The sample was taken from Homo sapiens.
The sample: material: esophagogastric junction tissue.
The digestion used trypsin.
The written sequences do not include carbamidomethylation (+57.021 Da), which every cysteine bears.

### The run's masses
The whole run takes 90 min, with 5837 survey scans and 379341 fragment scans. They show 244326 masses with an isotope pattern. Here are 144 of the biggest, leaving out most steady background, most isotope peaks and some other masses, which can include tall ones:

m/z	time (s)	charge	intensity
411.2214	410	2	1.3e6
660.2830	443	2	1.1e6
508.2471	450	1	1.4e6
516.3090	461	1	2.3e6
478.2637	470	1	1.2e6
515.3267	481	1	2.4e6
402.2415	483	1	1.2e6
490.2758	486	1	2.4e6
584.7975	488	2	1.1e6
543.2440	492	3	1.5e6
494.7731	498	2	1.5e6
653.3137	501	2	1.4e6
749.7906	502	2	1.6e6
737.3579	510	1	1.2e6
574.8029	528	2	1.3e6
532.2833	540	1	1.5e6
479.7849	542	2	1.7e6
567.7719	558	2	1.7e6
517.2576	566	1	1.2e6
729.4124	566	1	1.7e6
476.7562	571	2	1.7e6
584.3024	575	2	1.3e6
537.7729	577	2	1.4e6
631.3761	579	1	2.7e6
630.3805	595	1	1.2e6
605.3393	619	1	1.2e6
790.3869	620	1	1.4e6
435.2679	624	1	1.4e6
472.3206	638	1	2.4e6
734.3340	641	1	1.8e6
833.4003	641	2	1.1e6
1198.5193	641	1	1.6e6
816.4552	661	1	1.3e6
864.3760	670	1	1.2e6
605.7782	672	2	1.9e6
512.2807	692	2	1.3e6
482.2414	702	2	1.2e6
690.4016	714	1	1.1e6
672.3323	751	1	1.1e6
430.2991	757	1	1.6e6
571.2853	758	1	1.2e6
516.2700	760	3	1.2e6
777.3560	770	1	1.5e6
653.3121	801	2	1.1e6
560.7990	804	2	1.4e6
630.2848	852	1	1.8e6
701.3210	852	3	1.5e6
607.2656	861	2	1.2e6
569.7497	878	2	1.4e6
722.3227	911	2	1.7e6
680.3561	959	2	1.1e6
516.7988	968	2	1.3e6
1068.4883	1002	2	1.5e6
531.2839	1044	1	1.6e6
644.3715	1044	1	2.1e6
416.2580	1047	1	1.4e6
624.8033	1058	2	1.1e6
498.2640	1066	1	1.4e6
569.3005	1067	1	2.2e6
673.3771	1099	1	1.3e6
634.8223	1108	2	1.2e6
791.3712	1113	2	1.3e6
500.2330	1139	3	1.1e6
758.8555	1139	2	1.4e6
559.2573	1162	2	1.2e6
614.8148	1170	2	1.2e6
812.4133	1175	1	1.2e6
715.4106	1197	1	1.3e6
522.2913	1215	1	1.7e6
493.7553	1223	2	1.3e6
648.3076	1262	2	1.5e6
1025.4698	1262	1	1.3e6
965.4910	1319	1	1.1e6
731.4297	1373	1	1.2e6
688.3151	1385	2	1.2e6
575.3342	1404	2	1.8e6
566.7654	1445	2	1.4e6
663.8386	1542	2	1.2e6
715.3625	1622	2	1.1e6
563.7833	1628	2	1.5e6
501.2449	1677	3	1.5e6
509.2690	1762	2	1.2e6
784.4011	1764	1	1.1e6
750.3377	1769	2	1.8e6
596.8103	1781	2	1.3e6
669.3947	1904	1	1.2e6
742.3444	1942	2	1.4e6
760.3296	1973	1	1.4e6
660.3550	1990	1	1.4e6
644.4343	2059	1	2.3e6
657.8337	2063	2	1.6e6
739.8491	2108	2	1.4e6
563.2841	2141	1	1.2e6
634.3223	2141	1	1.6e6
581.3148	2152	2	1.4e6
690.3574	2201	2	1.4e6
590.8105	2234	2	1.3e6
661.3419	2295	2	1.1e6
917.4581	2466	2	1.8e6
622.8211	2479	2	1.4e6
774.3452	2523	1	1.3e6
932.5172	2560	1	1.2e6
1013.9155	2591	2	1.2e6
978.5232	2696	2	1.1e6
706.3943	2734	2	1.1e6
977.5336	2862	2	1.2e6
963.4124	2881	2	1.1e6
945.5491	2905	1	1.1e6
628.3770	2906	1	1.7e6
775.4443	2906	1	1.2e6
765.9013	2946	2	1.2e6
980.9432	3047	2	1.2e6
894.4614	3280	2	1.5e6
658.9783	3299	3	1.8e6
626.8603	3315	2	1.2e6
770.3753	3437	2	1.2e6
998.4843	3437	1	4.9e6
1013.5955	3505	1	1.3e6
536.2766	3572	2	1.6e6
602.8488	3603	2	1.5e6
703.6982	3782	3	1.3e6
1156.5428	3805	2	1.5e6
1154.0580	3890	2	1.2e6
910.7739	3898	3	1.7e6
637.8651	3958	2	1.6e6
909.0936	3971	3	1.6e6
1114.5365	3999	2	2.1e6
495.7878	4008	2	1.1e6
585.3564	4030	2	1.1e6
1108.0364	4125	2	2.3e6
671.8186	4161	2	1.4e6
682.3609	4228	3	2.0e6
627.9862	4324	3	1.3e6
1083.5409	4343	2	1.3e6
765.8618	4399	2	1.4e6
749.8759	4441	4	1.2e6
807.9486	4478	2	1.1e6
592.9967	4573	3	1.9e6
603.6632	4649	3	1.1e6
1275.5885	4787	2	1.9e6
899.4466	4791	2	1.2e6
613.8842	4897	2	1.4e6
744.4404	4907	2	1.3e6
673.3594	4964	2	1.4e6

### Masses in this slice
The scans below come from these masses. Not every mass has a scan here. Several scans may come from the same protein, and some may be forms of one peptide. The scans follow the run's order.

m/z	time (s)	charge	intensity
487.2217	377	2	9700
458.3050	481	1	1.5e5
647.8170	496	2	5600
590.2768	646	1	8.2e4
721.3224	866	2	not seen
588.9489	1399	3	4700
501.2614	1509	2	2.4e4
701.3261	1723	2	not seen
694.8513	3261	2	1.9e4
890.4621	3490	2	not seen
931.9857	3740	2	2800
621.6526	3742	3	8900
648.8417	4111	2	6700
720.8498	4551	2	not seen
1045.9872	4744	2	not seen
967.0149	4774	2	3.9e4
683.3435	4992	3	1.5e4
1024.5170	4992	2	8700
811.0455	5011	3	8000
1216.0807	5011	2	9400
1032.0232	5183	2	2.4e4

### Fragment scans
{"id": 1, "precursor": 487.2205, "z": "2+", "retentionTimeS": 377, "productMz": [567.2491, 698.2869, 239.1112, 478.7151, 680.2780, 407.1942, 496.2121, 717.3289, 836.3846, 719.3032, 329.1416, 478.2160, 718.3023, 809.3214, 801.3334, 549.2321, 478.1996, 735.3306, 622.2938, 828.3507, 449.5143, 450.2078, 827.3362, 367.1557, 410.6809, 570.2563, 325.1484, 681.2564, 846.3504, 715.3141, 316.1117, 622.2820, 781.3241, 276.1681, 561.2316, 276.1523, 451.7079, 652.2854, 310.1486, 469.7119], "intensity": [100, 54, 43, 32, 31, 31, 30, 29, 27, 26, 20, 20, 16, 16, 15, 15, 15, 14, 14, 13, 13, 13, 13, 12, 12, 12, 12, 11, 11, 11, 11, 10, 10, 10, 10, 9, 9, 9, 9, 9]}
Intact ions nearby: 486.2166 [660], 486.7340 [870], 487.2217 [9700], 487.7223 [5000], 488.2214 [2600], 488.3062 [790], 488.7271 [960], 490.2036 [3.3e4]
Leading candidate: HTQEAMEK
Assignment confidence: secure
Could also be: n/a
Peak assignments:
b2 239.1112
y2 276.1523
int QEA 329.1416
y3 407.1942
b4-H2O 478.1996
p-H2O 2+ 478.2160
p-NH3 2+ 478.7151
b4 496.2121
b5-H2O 549.2321
b5 567.2491
b6-H2O 680.2780
b6-NH3 681.2564
b6 698.2869
y6-H2O 717.3289
y6-NH3 718.3023
y6 735.3306
b7-H2O 809.3214
b7 827.3362
y7 836.3846

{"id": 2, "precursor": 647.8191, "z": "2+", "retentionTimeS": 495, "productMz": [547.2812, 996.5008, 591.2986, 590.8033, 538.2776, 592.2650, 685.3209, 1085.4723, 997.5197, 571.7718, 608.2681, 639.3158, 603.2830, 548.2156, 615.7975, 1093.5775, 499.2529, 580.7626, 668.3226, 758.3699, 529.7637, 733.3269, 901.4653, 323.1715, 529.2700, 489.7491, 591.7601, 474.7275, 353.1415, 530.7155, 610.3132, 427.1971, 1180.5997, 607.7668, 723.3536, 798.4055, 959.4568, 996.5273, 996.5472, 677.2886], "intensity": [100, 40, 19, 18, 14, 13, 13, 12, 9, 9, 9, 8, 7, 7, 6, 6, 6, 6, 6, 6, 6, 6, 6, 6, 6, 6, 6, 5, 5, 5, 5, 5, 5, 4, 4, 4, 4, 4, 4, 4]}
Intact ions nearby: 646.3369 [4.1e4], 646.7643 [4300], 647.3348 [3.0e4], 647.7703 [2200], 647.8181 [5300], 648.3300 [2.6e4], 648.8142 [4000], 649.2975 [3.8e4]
Leading candidate: NSPPTLEGQHSK
Assignment confidence: secure
Could also be: n/a
Peak assignments:
y9-H2O 2+ 489.7491
y4 499.2529
y5-H2O 538.2776
y10 2+ 547.2812
y11 2+ 590.8033
b6 610.3132
p-NH3 2+ 639.3158
y6 685.3209
y7 798.4055
y9 996.5008
y11 1180.5997

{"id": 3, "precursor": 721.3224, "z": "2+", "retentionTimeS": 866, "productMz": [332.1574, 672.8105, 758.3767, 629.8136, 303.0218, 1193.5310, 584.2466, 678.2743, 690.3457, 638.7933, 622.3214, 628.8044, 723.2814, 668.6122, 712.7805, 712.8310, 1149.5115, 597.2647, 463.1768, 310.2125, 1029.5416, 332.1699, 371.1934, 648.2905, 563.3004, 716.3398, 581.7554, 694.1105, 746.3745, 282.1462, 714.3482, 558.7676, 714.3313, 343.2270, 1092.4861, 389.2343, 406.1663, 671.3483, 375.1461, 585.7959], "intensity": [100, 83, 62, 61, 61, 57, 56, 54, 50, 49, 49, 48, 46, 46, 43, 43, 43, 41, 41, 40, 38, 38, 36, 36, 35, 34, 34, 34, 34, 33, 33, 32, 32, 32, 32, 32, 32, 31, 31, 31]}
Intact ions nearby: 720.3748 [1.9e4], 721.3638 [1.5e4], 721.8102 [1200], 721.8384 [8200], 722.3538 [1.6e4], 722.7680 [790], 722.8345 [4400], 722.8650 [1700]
Leading candidate: no confident match

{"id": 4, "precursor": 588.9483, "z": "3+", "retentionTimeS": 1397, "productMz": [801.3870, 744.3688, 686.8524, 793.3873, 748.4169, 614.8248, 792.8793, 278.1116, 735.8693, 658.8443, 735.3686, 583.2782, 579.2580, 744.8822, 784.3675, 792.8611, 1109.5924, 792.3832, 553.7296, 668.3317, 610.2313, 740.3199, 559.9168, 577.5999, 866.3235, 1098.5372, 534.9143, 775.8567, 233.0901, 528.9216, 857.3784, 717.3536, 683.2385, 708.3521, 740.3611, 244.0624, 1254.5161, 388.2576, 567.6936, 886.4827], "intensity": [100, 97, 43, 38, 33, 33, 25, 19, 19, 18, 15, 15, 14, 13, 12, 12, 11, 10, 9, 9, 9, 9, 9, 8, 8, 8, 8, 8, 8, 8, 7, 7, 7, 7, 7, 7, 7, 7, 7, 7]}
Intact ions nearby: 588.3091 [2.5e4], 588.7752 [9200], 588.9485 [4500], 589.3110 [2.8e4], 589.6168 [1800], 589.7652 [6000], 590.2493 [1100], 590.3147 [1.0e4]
Leading candidate: YNN[+0.9840]GSTELHSSSVGLAK
Assignment confidence: probable
Could also be: n/a
Peak assignments:
b2 278.1116
y4 388.2576
p-NH3 3+ 583.2782
y12 2+ 614.8248
y14 2+ 686.8524
y15-H2O 2+ 735.3686
y15-H2O 2+ M+1 735.8693
y15 2+ 744.3688
y8 748.4169
y16-H2O 2+ 792.3832
y16-NH3 2+ 792.8793
y16-NH3 2+ M+1 793.3873
y16 2+ 801.3870
y11-H2O 1109.5924

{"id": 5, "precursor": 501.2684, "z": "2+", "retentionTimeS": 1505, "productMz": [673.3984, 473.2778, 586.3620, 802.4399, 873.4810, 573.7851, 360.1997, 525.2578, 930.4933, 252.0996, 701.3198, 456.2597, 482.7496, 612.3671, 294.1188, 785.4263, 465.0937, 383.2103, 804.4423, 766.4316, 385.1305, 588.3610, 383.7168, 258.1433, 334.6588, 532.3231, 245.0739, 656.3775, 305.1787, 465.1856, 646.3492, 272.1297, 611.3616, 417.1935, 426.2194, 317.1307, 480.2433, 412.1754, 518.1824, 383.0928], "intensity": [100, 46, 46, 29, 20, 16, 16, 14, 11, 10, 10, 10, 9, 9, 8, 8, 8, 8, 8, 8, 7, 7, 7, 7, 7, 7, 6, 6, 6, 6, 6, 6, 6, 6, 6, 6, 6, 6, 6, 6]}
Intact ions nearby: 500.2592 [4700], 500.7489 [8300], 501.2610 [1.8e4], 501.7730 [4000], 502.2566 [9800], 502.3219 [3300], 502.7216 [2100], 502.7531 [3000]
Leading candidate: AGAESILANR
Assignment confidence: secure
Could also be: n/a
Peak assignments:
y3 360.1997
y4-NH3 456.2597
y4 473.2778
y5 586.3620
y6-NH3 656.3775
y6 673.3984
y7-NH3 785.4263
y7 802.4399
y8 873.4810
y9 930.4933

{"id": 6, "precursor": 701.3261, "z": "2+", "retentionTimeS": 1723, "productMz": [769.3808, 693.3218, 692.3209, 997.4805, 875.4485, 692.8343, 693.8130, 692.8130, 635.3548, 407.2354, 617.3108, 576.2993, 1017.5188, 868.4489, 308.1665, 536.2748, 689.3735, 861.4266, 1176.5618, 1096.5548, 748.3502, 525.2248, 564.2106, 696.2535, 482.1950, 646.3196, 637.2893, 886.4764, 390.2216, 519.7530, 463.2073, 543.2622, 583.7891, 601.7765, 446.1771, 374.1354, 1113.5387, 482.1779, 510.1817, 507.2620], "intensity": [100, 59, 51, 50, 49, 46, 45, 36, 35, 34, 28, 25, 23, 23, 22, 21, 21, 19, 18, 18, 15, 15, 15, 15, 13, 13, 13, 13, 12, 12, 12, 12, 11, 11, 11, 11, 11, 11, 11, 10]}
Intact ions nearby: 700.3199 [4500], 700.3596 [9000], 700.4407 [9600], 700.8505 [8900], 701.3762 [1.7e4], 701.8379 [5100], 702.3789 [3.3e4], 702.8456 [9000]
Leading candidate: QCTHWLIQCR
Assignment confidence: secure
Could also be: n/a
Peak assignments:
y3-NH3 446.1771
y3 463.2073
b4-NH3 510.1817
y4 576.2993
y9 2+ 637.2893
y5 689.3735
p-H2O 2+ 692.3209
p-NH3 2+ 692.8130
b5-NH3 696.2535
y6 875.4485
y8-NH3 1096.5548

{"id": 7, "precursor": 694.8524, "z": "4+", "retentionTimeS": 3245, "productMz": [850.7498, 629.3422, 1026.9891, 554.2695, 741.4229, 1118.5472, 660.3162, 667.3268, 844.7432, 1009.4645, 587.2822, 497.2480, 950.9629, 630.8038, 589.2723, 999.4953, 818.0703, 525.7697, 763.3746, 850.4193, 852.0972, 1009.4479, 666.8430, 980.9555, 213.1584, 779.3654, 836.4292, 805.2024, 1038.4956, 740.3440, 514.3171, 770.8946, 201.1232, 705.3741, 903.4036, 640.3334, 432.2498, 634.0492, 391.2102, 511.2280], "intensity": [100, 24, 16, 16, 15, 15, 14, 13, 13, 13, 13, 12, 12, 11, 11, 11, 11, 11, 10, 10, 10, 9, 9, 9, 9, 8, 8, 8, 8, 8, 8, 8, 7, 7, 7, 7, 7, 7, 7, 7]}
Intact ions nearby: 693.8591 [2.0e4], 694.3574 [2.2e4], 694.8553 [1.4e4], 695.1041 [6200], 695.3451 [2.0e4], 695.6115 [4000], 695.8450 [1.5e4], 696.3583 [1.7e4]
Leading candidate: VKPYVHGPPQDLSVHLWYAGPMER
Assignment confidence: probable
Could also be: n/a
Peak assignments:
y5 589.2723
y6 660.3162
y13-H2O 2+ 770.8946
y21 3+ 818.0703
y22 3+ 850.4193
y8 1009.4479
y18 2+ 1026.9891

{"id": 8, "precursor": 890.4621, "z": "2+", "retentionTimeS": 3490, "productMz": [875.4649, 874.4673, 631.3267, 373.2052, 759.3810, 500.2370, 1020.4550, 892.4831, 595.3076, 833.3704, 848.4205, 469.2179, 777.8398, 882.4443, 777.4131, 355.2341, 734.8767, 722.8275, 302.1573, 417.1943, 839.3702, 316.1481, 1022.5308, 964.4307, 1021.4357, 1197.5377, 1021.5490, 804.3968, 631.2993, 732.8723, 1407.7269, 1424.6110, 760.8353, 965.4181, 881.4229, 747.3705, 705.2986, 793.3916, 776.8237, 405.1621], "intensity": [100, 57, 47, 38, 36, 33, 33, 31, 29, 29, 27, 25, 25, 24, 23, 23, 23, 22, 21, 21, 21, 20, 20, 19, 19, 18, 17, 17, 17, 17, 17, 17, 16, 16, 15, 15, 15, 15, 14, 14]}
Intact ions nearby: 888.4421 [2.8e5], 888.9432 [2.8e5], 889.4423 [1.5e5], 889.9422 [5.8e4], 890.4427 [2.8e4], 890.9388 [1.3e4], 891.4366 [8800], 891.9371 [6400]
Leading candidate: SLDTTLQFPFKEPEK
Assignment confidence: secure
Could also be: n/a
Peak assignments:
b3 316.1481
y3 373.2052
b4 417.1943
b5-H2O 500.2370
b6 631.3267
b7 759.3810
y6 777.4131
y7 874.4673
y8 1021.5490
b12 1407.7269

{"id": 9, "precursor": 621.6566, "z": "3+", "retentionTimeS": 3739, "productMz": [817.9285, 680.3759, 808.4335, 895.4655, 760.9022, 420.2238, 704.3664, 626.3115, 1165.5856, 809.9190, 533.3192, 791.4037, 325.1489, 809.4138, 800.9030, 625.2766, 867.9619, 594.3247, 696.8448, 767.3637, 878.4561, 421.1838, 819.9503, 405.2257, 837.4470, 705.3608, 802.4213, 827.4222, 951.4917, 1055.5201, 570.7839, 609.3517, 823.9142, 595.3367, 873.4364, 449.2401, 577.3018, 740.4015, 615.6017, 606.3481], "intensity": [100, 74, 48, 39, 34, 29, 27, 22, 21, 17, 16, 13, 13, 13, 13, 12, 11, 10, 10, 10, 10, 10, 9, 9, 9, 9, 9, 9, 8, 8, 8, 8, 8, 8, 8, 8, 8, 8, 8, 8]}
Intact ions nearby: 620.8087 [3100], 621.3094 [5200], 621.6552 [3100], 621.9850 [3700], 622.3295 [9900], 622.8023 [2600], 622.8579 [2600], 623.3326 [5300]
Leading candidate: EVNLRPQMSQFLCLK
Assignment confidence: secure
Could also be: n/a
Peak assignments:
b3-H2O 325.1489
y3 420.2238
b5-H2O 594.3247
y10 2+ 626.3115
y5 680.3759
y11 2+ 704.3664
y12 2+ 760.9022
y6-NH3 791.4037
y6 808.4335
y13-NH3 2+ 809.4138
y13-NH3 2+ M+1 809.9190
y13 2+ 817.9285
b7 837.4470
y7 895.4655
b9 1055.5201
b10-H2O 1165.5856

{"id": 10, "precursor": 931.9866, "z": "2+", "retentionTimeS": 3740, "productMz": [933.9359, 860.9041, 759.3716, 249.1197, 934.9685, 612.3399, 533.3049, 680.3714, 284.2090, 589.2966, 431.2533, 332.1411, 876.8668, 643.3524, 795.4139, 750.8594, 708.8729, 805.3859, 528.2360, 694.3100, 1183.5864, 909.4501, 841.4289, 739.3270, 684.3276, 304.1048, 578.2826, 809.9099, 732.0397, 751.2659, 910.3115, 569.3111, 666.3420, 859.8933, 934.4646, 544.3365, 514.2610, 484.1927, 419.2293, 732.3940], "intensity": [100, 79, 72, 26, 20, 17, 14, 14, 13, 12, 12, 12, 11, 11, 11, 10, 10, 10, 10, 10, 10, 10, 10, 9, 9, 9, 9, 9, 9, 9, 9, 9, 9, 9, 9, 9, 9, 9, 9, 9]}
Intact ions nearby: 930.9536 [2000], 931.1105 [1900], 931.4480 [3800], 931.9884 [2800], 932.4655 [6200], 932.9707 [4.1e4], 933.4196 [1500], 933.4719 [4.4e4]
Leading candidate: EVNLRPQMSQFLCLK
Assignment confidence: probable
Could also be: n/a
Peak assignments:
b7 2+ 419.2293
y4 533.3049
b5 612.3399
y5 680.3714
b10 1183.5864

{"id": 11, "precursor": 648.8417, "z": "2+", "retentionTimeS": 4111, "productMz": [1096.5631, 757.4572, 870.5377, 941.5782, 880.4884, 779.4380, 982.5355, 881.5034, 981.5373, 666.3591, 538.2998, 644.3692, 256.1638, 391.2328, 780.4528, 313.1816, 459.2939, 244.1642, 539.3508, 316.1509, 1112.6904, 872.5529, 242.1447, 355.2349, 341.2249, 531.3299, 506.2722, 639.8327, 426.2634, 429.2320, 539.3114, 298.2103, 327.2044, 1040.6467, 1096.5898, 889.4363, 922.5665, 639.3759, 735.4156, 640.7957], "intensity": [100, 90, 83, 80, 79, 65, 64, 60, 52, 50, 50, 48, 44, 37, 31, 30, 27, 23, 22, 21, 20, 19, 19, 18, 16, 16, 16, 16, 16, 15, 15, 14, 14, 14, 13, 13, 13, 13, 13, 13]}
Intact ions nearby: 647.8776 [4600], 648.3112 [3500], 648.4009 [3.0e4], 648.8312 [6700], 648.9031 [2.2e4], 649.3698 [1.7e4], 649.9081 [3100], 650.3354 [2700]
Compared with scan 8, the neutral mass is about 483.24 Da lighter. Recurring here: scan 8's b3. Shifted by that mass: that scan's y7 to 391.2328 (y3 here), y8 to 538.2998 (y4 here).
Leading candidate: SLDTTLQFPFK
Assignment confidence: secure
Could also be: n/a
Peak assignments:
b3 316.1509
y3 391.2328
y4 538.2998
p-H2O 2+ 639.8327
y5 666.3591
y6 779.4380
y7 880.4884
y8 981.5373
y8 M+1 982.5355
y9 1096.5631
Looks chimeric with: LAAVALINAAIQK (2+, m/z 648.40): b3 256.1638, b4 355.2349, y4 459.2939, b6 539.3508, y6 644.3692, y7 757.4572, y8 870.5377, y9 941.5782, y10 1040.6467

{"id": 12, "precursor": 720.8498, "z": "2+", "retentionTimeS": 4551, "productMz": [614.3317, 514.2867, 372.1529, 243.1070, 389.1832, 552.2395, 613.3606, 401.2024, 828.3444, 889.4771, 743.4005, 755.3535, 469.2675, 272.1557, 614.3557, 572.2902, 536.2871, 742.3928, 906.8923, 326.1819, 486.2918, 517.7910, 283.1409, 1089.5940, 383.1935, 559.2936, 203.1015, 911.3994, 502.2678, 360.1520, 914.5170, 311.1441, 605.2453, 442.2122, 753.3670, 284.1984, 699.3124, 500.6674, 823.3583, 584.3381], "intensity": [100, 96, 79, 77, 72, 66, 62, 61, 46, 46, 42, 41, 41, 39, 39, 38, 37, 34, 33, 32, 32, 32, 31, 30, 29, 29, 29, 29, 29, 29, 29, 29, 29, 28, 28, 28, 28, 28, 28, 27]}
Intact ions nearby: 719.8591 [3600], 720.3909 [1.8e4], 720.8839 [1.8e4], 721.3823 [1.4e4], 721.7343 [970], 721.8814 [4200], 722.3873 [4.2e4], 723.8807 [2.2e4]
Leading candidate: GLTELVEFYQQN
Assignment confidence: secure
Could also be: n/a
Peak assignments:
y2-H2O 243.1070
b3 272.1557
y3-NH3 372.1529
b4-H2O 383.1935
y3 389.1832
b4 401.2024
a5 486.2918
b5 514.2867
y4 552.2395
b6 613.3606
y5 699.3124
b7 742.3928
y6 828.3444
b8 889.4771

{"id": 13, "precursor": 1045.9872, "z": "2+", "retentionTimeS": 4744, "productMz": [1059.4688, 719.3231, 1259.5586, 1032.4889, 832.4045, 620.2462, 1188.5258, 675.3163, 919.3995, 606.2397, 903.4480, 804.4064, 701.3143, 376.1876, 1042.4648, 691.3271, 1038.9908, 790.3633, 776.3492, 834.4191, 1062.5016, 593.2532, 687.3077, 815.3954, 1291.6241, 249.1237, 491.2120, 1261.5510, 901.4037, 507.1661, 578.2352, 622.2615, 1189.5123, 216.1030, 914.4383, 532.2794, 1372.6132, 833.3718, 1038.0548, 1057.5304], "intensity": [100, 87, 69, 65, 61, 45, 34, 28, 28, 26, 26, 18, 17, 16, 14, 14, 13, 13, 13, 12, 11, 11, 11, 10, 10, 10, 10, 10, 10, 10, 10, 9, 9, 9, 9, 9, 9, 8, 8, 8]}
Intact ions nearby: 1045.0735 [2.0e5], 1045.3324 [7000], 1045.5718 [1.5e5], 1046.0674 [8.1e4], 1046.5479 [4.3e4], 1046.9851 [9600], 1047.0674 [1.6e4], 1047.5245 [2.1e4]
Leading candidate: IDFEDVIAEPEGTHSFDGI
Assignment confidence: secure
Could also be: n/a
Peak assignments:
b3 376.1876
int FEDV 491.2120
b5 620.2462
y6 675.3163
a6 691.3271
b6-H2O 701.3143
b6 719.3231
y7 776.3492
a7 804.4064
b7 832.4045
y8 833.3718
b8 903.4480
b9 1032.4889
y10 1059.4688
y11 1188.5258
y12 1259.5586
y13 1372.6132

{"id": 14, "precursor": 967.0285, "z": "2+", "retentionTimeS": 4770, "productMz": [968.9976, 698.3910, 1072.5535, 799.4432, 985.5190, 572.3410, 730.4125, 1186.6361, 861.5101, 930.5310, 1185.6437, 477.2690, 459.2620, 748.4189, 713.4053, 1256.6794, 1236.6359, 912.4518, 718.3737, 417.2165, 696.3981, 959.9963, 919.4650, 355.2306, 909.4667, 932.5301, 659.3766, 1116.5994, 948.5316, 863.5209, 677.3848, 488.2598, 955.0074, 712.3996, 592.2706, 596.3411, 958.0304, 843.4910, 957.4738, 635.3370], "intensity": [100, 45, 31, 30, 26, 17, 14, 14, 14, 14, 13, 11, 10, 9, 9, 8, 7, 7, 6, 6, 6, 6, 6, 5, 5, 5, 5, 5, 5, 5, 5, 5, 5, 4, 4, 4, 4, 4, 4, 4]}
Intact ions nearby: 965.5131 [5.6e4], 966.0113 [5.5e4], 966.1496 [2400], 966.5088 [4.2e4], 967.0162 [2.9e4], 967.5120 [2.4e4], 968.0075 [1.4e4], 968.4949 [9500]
Leading candidate: VIYTLSALSWTPIAQNR
Assignment confidence: secure
Could also be: n/a
Peak assignments:
y3 417.2165
b4-H2O 459.2620
b4 477.2690
y4 488.2598
b5-H2O 572.3410
b6-H2O 659.3766
b6 677.3848
y6 698.3910
b7-H2O 730.4125
b7 748.4189
y7 799.4432
b8-H2O 843.4910
b8 861.5101
b9-H2O 930.5310
b9 948.5316
p-H2O 2+ 958.0304
y8 985.5190
y9 1072.5535
b10-H2O 1116.5994
y10 1185.6437
y11 1256.6794

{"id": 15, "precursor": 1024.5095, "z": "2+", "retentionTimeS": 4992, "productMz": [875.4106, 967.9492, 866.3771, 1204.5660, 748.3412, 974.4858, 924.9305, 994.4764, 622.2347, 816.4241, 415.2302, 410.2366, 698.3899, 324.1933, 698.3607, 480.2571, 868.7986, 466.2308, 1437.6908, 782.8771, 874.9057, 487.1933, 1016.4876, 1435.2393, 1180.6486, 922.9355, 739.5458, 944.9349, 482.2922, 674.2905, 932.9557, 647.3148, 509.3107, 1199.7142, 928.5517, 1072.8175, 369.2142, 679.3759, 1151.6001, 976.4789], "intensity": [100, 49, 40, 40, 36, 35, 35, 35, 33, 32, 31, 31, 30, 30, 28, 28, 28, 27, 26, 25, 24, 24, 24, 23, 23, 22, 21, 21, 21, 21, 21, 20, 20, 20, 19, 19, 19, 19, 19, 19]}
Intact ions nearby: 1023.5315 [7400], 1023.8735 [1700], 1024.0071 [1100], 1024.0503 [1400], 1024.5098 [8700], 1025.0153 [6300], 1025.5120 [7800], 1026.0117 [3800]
Leading candidate: SVLNSITEEVLDHMGTFR
Assignment confidence: probable
Could also be: n/a
Peak assignments:
y4 480.2571
b7-NH3 698.3607
y6 748.3412
y15 2+ 874.9057
y16-NH3 2+ 922.9355
y8 976.4789
y10 1204.5660
b13 1437.6908

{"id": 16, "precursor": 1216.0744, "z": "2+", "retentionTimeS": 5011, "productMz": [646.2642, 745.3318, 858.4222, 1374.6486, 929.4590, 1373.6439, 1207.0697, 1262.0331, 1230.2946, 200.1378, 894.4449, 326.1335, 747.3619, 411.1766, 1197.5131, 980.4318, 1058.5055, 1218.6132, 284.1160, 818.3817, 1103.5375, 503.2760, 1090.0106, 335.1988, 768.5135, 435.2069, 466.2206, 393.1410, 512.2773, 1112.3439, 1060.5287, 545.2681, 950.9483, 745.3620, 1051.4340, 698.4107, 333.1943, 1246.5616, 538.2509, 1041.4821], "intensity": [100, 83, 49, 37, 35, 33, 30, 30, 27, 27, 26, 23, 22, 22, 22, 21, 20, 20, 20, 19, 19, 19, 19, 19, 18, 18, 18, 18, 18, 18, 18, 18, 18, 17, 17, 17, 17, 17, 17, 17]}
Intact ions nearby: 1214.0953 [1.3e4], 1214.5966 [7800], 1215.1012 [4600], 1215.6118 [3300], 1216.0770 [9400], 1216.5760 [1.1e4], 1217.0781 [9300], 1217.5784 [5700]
Leading candidate: [+26.0157]-IDFEDVIAEPEGTHSFDGIWK
Assignment confidence: uncertain
Could also be: n/a
Peak assignments:
y2 333.1943
b5 646.2642
b6 745.3318
b7 858.4222
b8 929.4590
y17 2+ 950.9483
b9 1058.5055
p-H2O 2+ 1207.0697
y12 1373.6439
y12 M+1 1374.6486

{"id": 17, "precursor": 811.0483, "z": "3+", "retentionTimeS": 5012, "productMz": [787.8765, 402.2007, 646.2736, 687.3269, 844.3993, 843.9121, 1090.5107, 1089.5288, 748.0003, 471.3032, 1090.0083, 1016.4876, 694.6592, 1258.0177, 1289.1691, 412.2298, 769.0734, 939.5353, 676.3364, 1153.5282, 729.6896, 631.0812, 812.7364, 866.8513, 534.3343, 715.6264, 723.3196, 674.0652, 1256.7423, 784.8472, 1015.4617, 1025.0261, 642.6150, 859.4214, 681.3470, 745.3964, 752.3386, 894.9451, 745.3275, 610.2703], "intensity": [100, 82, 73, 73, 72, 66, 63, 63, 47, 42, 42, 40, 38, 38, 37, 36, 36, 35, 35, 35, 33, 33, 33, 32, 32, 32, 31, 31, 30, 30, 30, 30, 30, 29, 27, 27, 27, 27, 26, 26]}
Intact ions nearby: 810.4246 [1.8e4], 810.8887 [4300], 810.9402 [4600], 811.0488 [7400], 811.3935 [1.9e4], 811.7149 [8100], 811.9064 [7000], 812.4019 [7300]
Leading candidate: [+26.0157]-IDFEDVIAEPEGTHSFDGIWK
Assignment confidence: uncertain
Could also be: n/a
Peak assignments:
b3 402.2007
b5 646.2736
y12 2+ 687.3269
b6 745.3275
y15 2+ 843.9121
y18 2+ 1015.4617
y9 1090.5107

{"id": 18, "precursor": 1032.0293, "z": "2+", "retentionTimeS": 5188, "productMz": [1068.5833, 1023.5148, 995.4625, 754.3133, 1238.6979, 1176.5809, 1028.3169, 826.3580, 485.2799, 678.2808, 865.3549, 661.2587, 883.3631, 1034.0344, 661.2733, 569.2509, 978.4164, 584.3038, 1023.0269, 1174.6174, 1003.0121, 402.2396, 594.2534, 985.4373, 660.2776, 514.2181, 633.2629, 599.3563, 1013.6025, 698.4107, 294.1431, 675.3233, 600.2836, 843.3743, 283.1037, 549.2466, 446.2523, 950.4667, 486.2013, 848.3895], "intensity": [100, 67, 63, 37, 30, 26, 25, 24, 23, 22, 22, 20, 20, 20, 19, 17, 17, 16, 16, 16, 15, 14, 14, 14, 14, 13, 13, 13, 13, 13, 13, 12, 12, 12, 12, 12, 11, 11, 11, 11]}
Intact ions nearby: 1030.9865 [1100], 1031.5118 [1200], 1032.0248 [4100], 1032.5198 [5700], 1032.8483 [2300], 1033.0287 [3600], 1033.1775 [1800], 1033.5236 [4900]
Leading candidate: QLCEFFGIPMEILPNVR
Assignment confidence: probable
Could also be: n/a
Peak assignments:
y4 485.2799
b5-H2O 660.2776
b5-NH3 661.2587
b5 678.2808
b7-NH3 865.3549
b8 995.4625
p-H2O 2+ 1023.0269
p-NH3 2+ 1023.5148
y9 1068.5833
y11 1238.6979

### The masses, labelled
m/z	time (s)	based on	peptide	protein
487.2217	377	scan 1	HTQEAMEK	VAV1
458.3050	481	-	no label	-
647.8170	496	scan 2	NSPPTLEGQHSK	STK25
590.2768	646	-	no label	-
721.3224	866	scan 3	no label	-
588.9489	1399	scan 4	YNN[+0.9840]GSTELHSSSVGLAK	PHKB
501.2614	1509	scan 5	AGAESILANR	VAV1
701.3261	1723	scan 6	QCTHWLIQCR	VAV1
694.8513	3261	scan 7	VKPYVHGPPQDLSVHLWYAGPMER	VAV1
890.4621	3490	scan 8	SLDTTLQFPFKEPEK	VAV1
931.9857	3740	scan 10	EVNLRPQMSQFLCLK	VAV1
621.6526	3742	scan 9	EVNLRPQMSQFLCLK	VAV1
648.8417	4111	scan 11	SLDTTLQFPFK	VAV1
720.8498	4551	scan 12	GLTELVEFYQQN	VAV1
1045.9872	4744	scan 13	IDFEDVIAEPEGTHSFDGI	CAV1
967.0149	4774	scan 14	VIYTLSALSWTPIAQNR	VAV1
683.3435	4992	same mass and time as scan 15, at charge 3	SVLNSITEEVLDHMGTFR	ORC2
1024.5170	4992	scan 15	SVLNSITEEVLDHMGTFR	ORC2
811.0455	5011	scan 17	[+26.0157]-IDFEDVIAEPEGTHSFDGIWK (only a guess)	CAV1, if the peptide is right
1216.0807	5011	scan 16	[+26.0157]-IDFEDVIAEPEGTHSFDGIWK (only a guess)	CAV1, if the peptide is right
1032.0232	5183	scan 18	QLCEFFGIPMEILPNVR	GK

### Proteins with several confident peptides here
- Scans 1, 5, 6, 7, 8, 9, 10, 11, 12 and 14: 9 peptides of Proto-oncogene vav (VAV1, P15498). These scans cover residues 6-15, 59-73, 108-124, 346-353, 655-688, 737-748 and 756-770 of its 845 residues.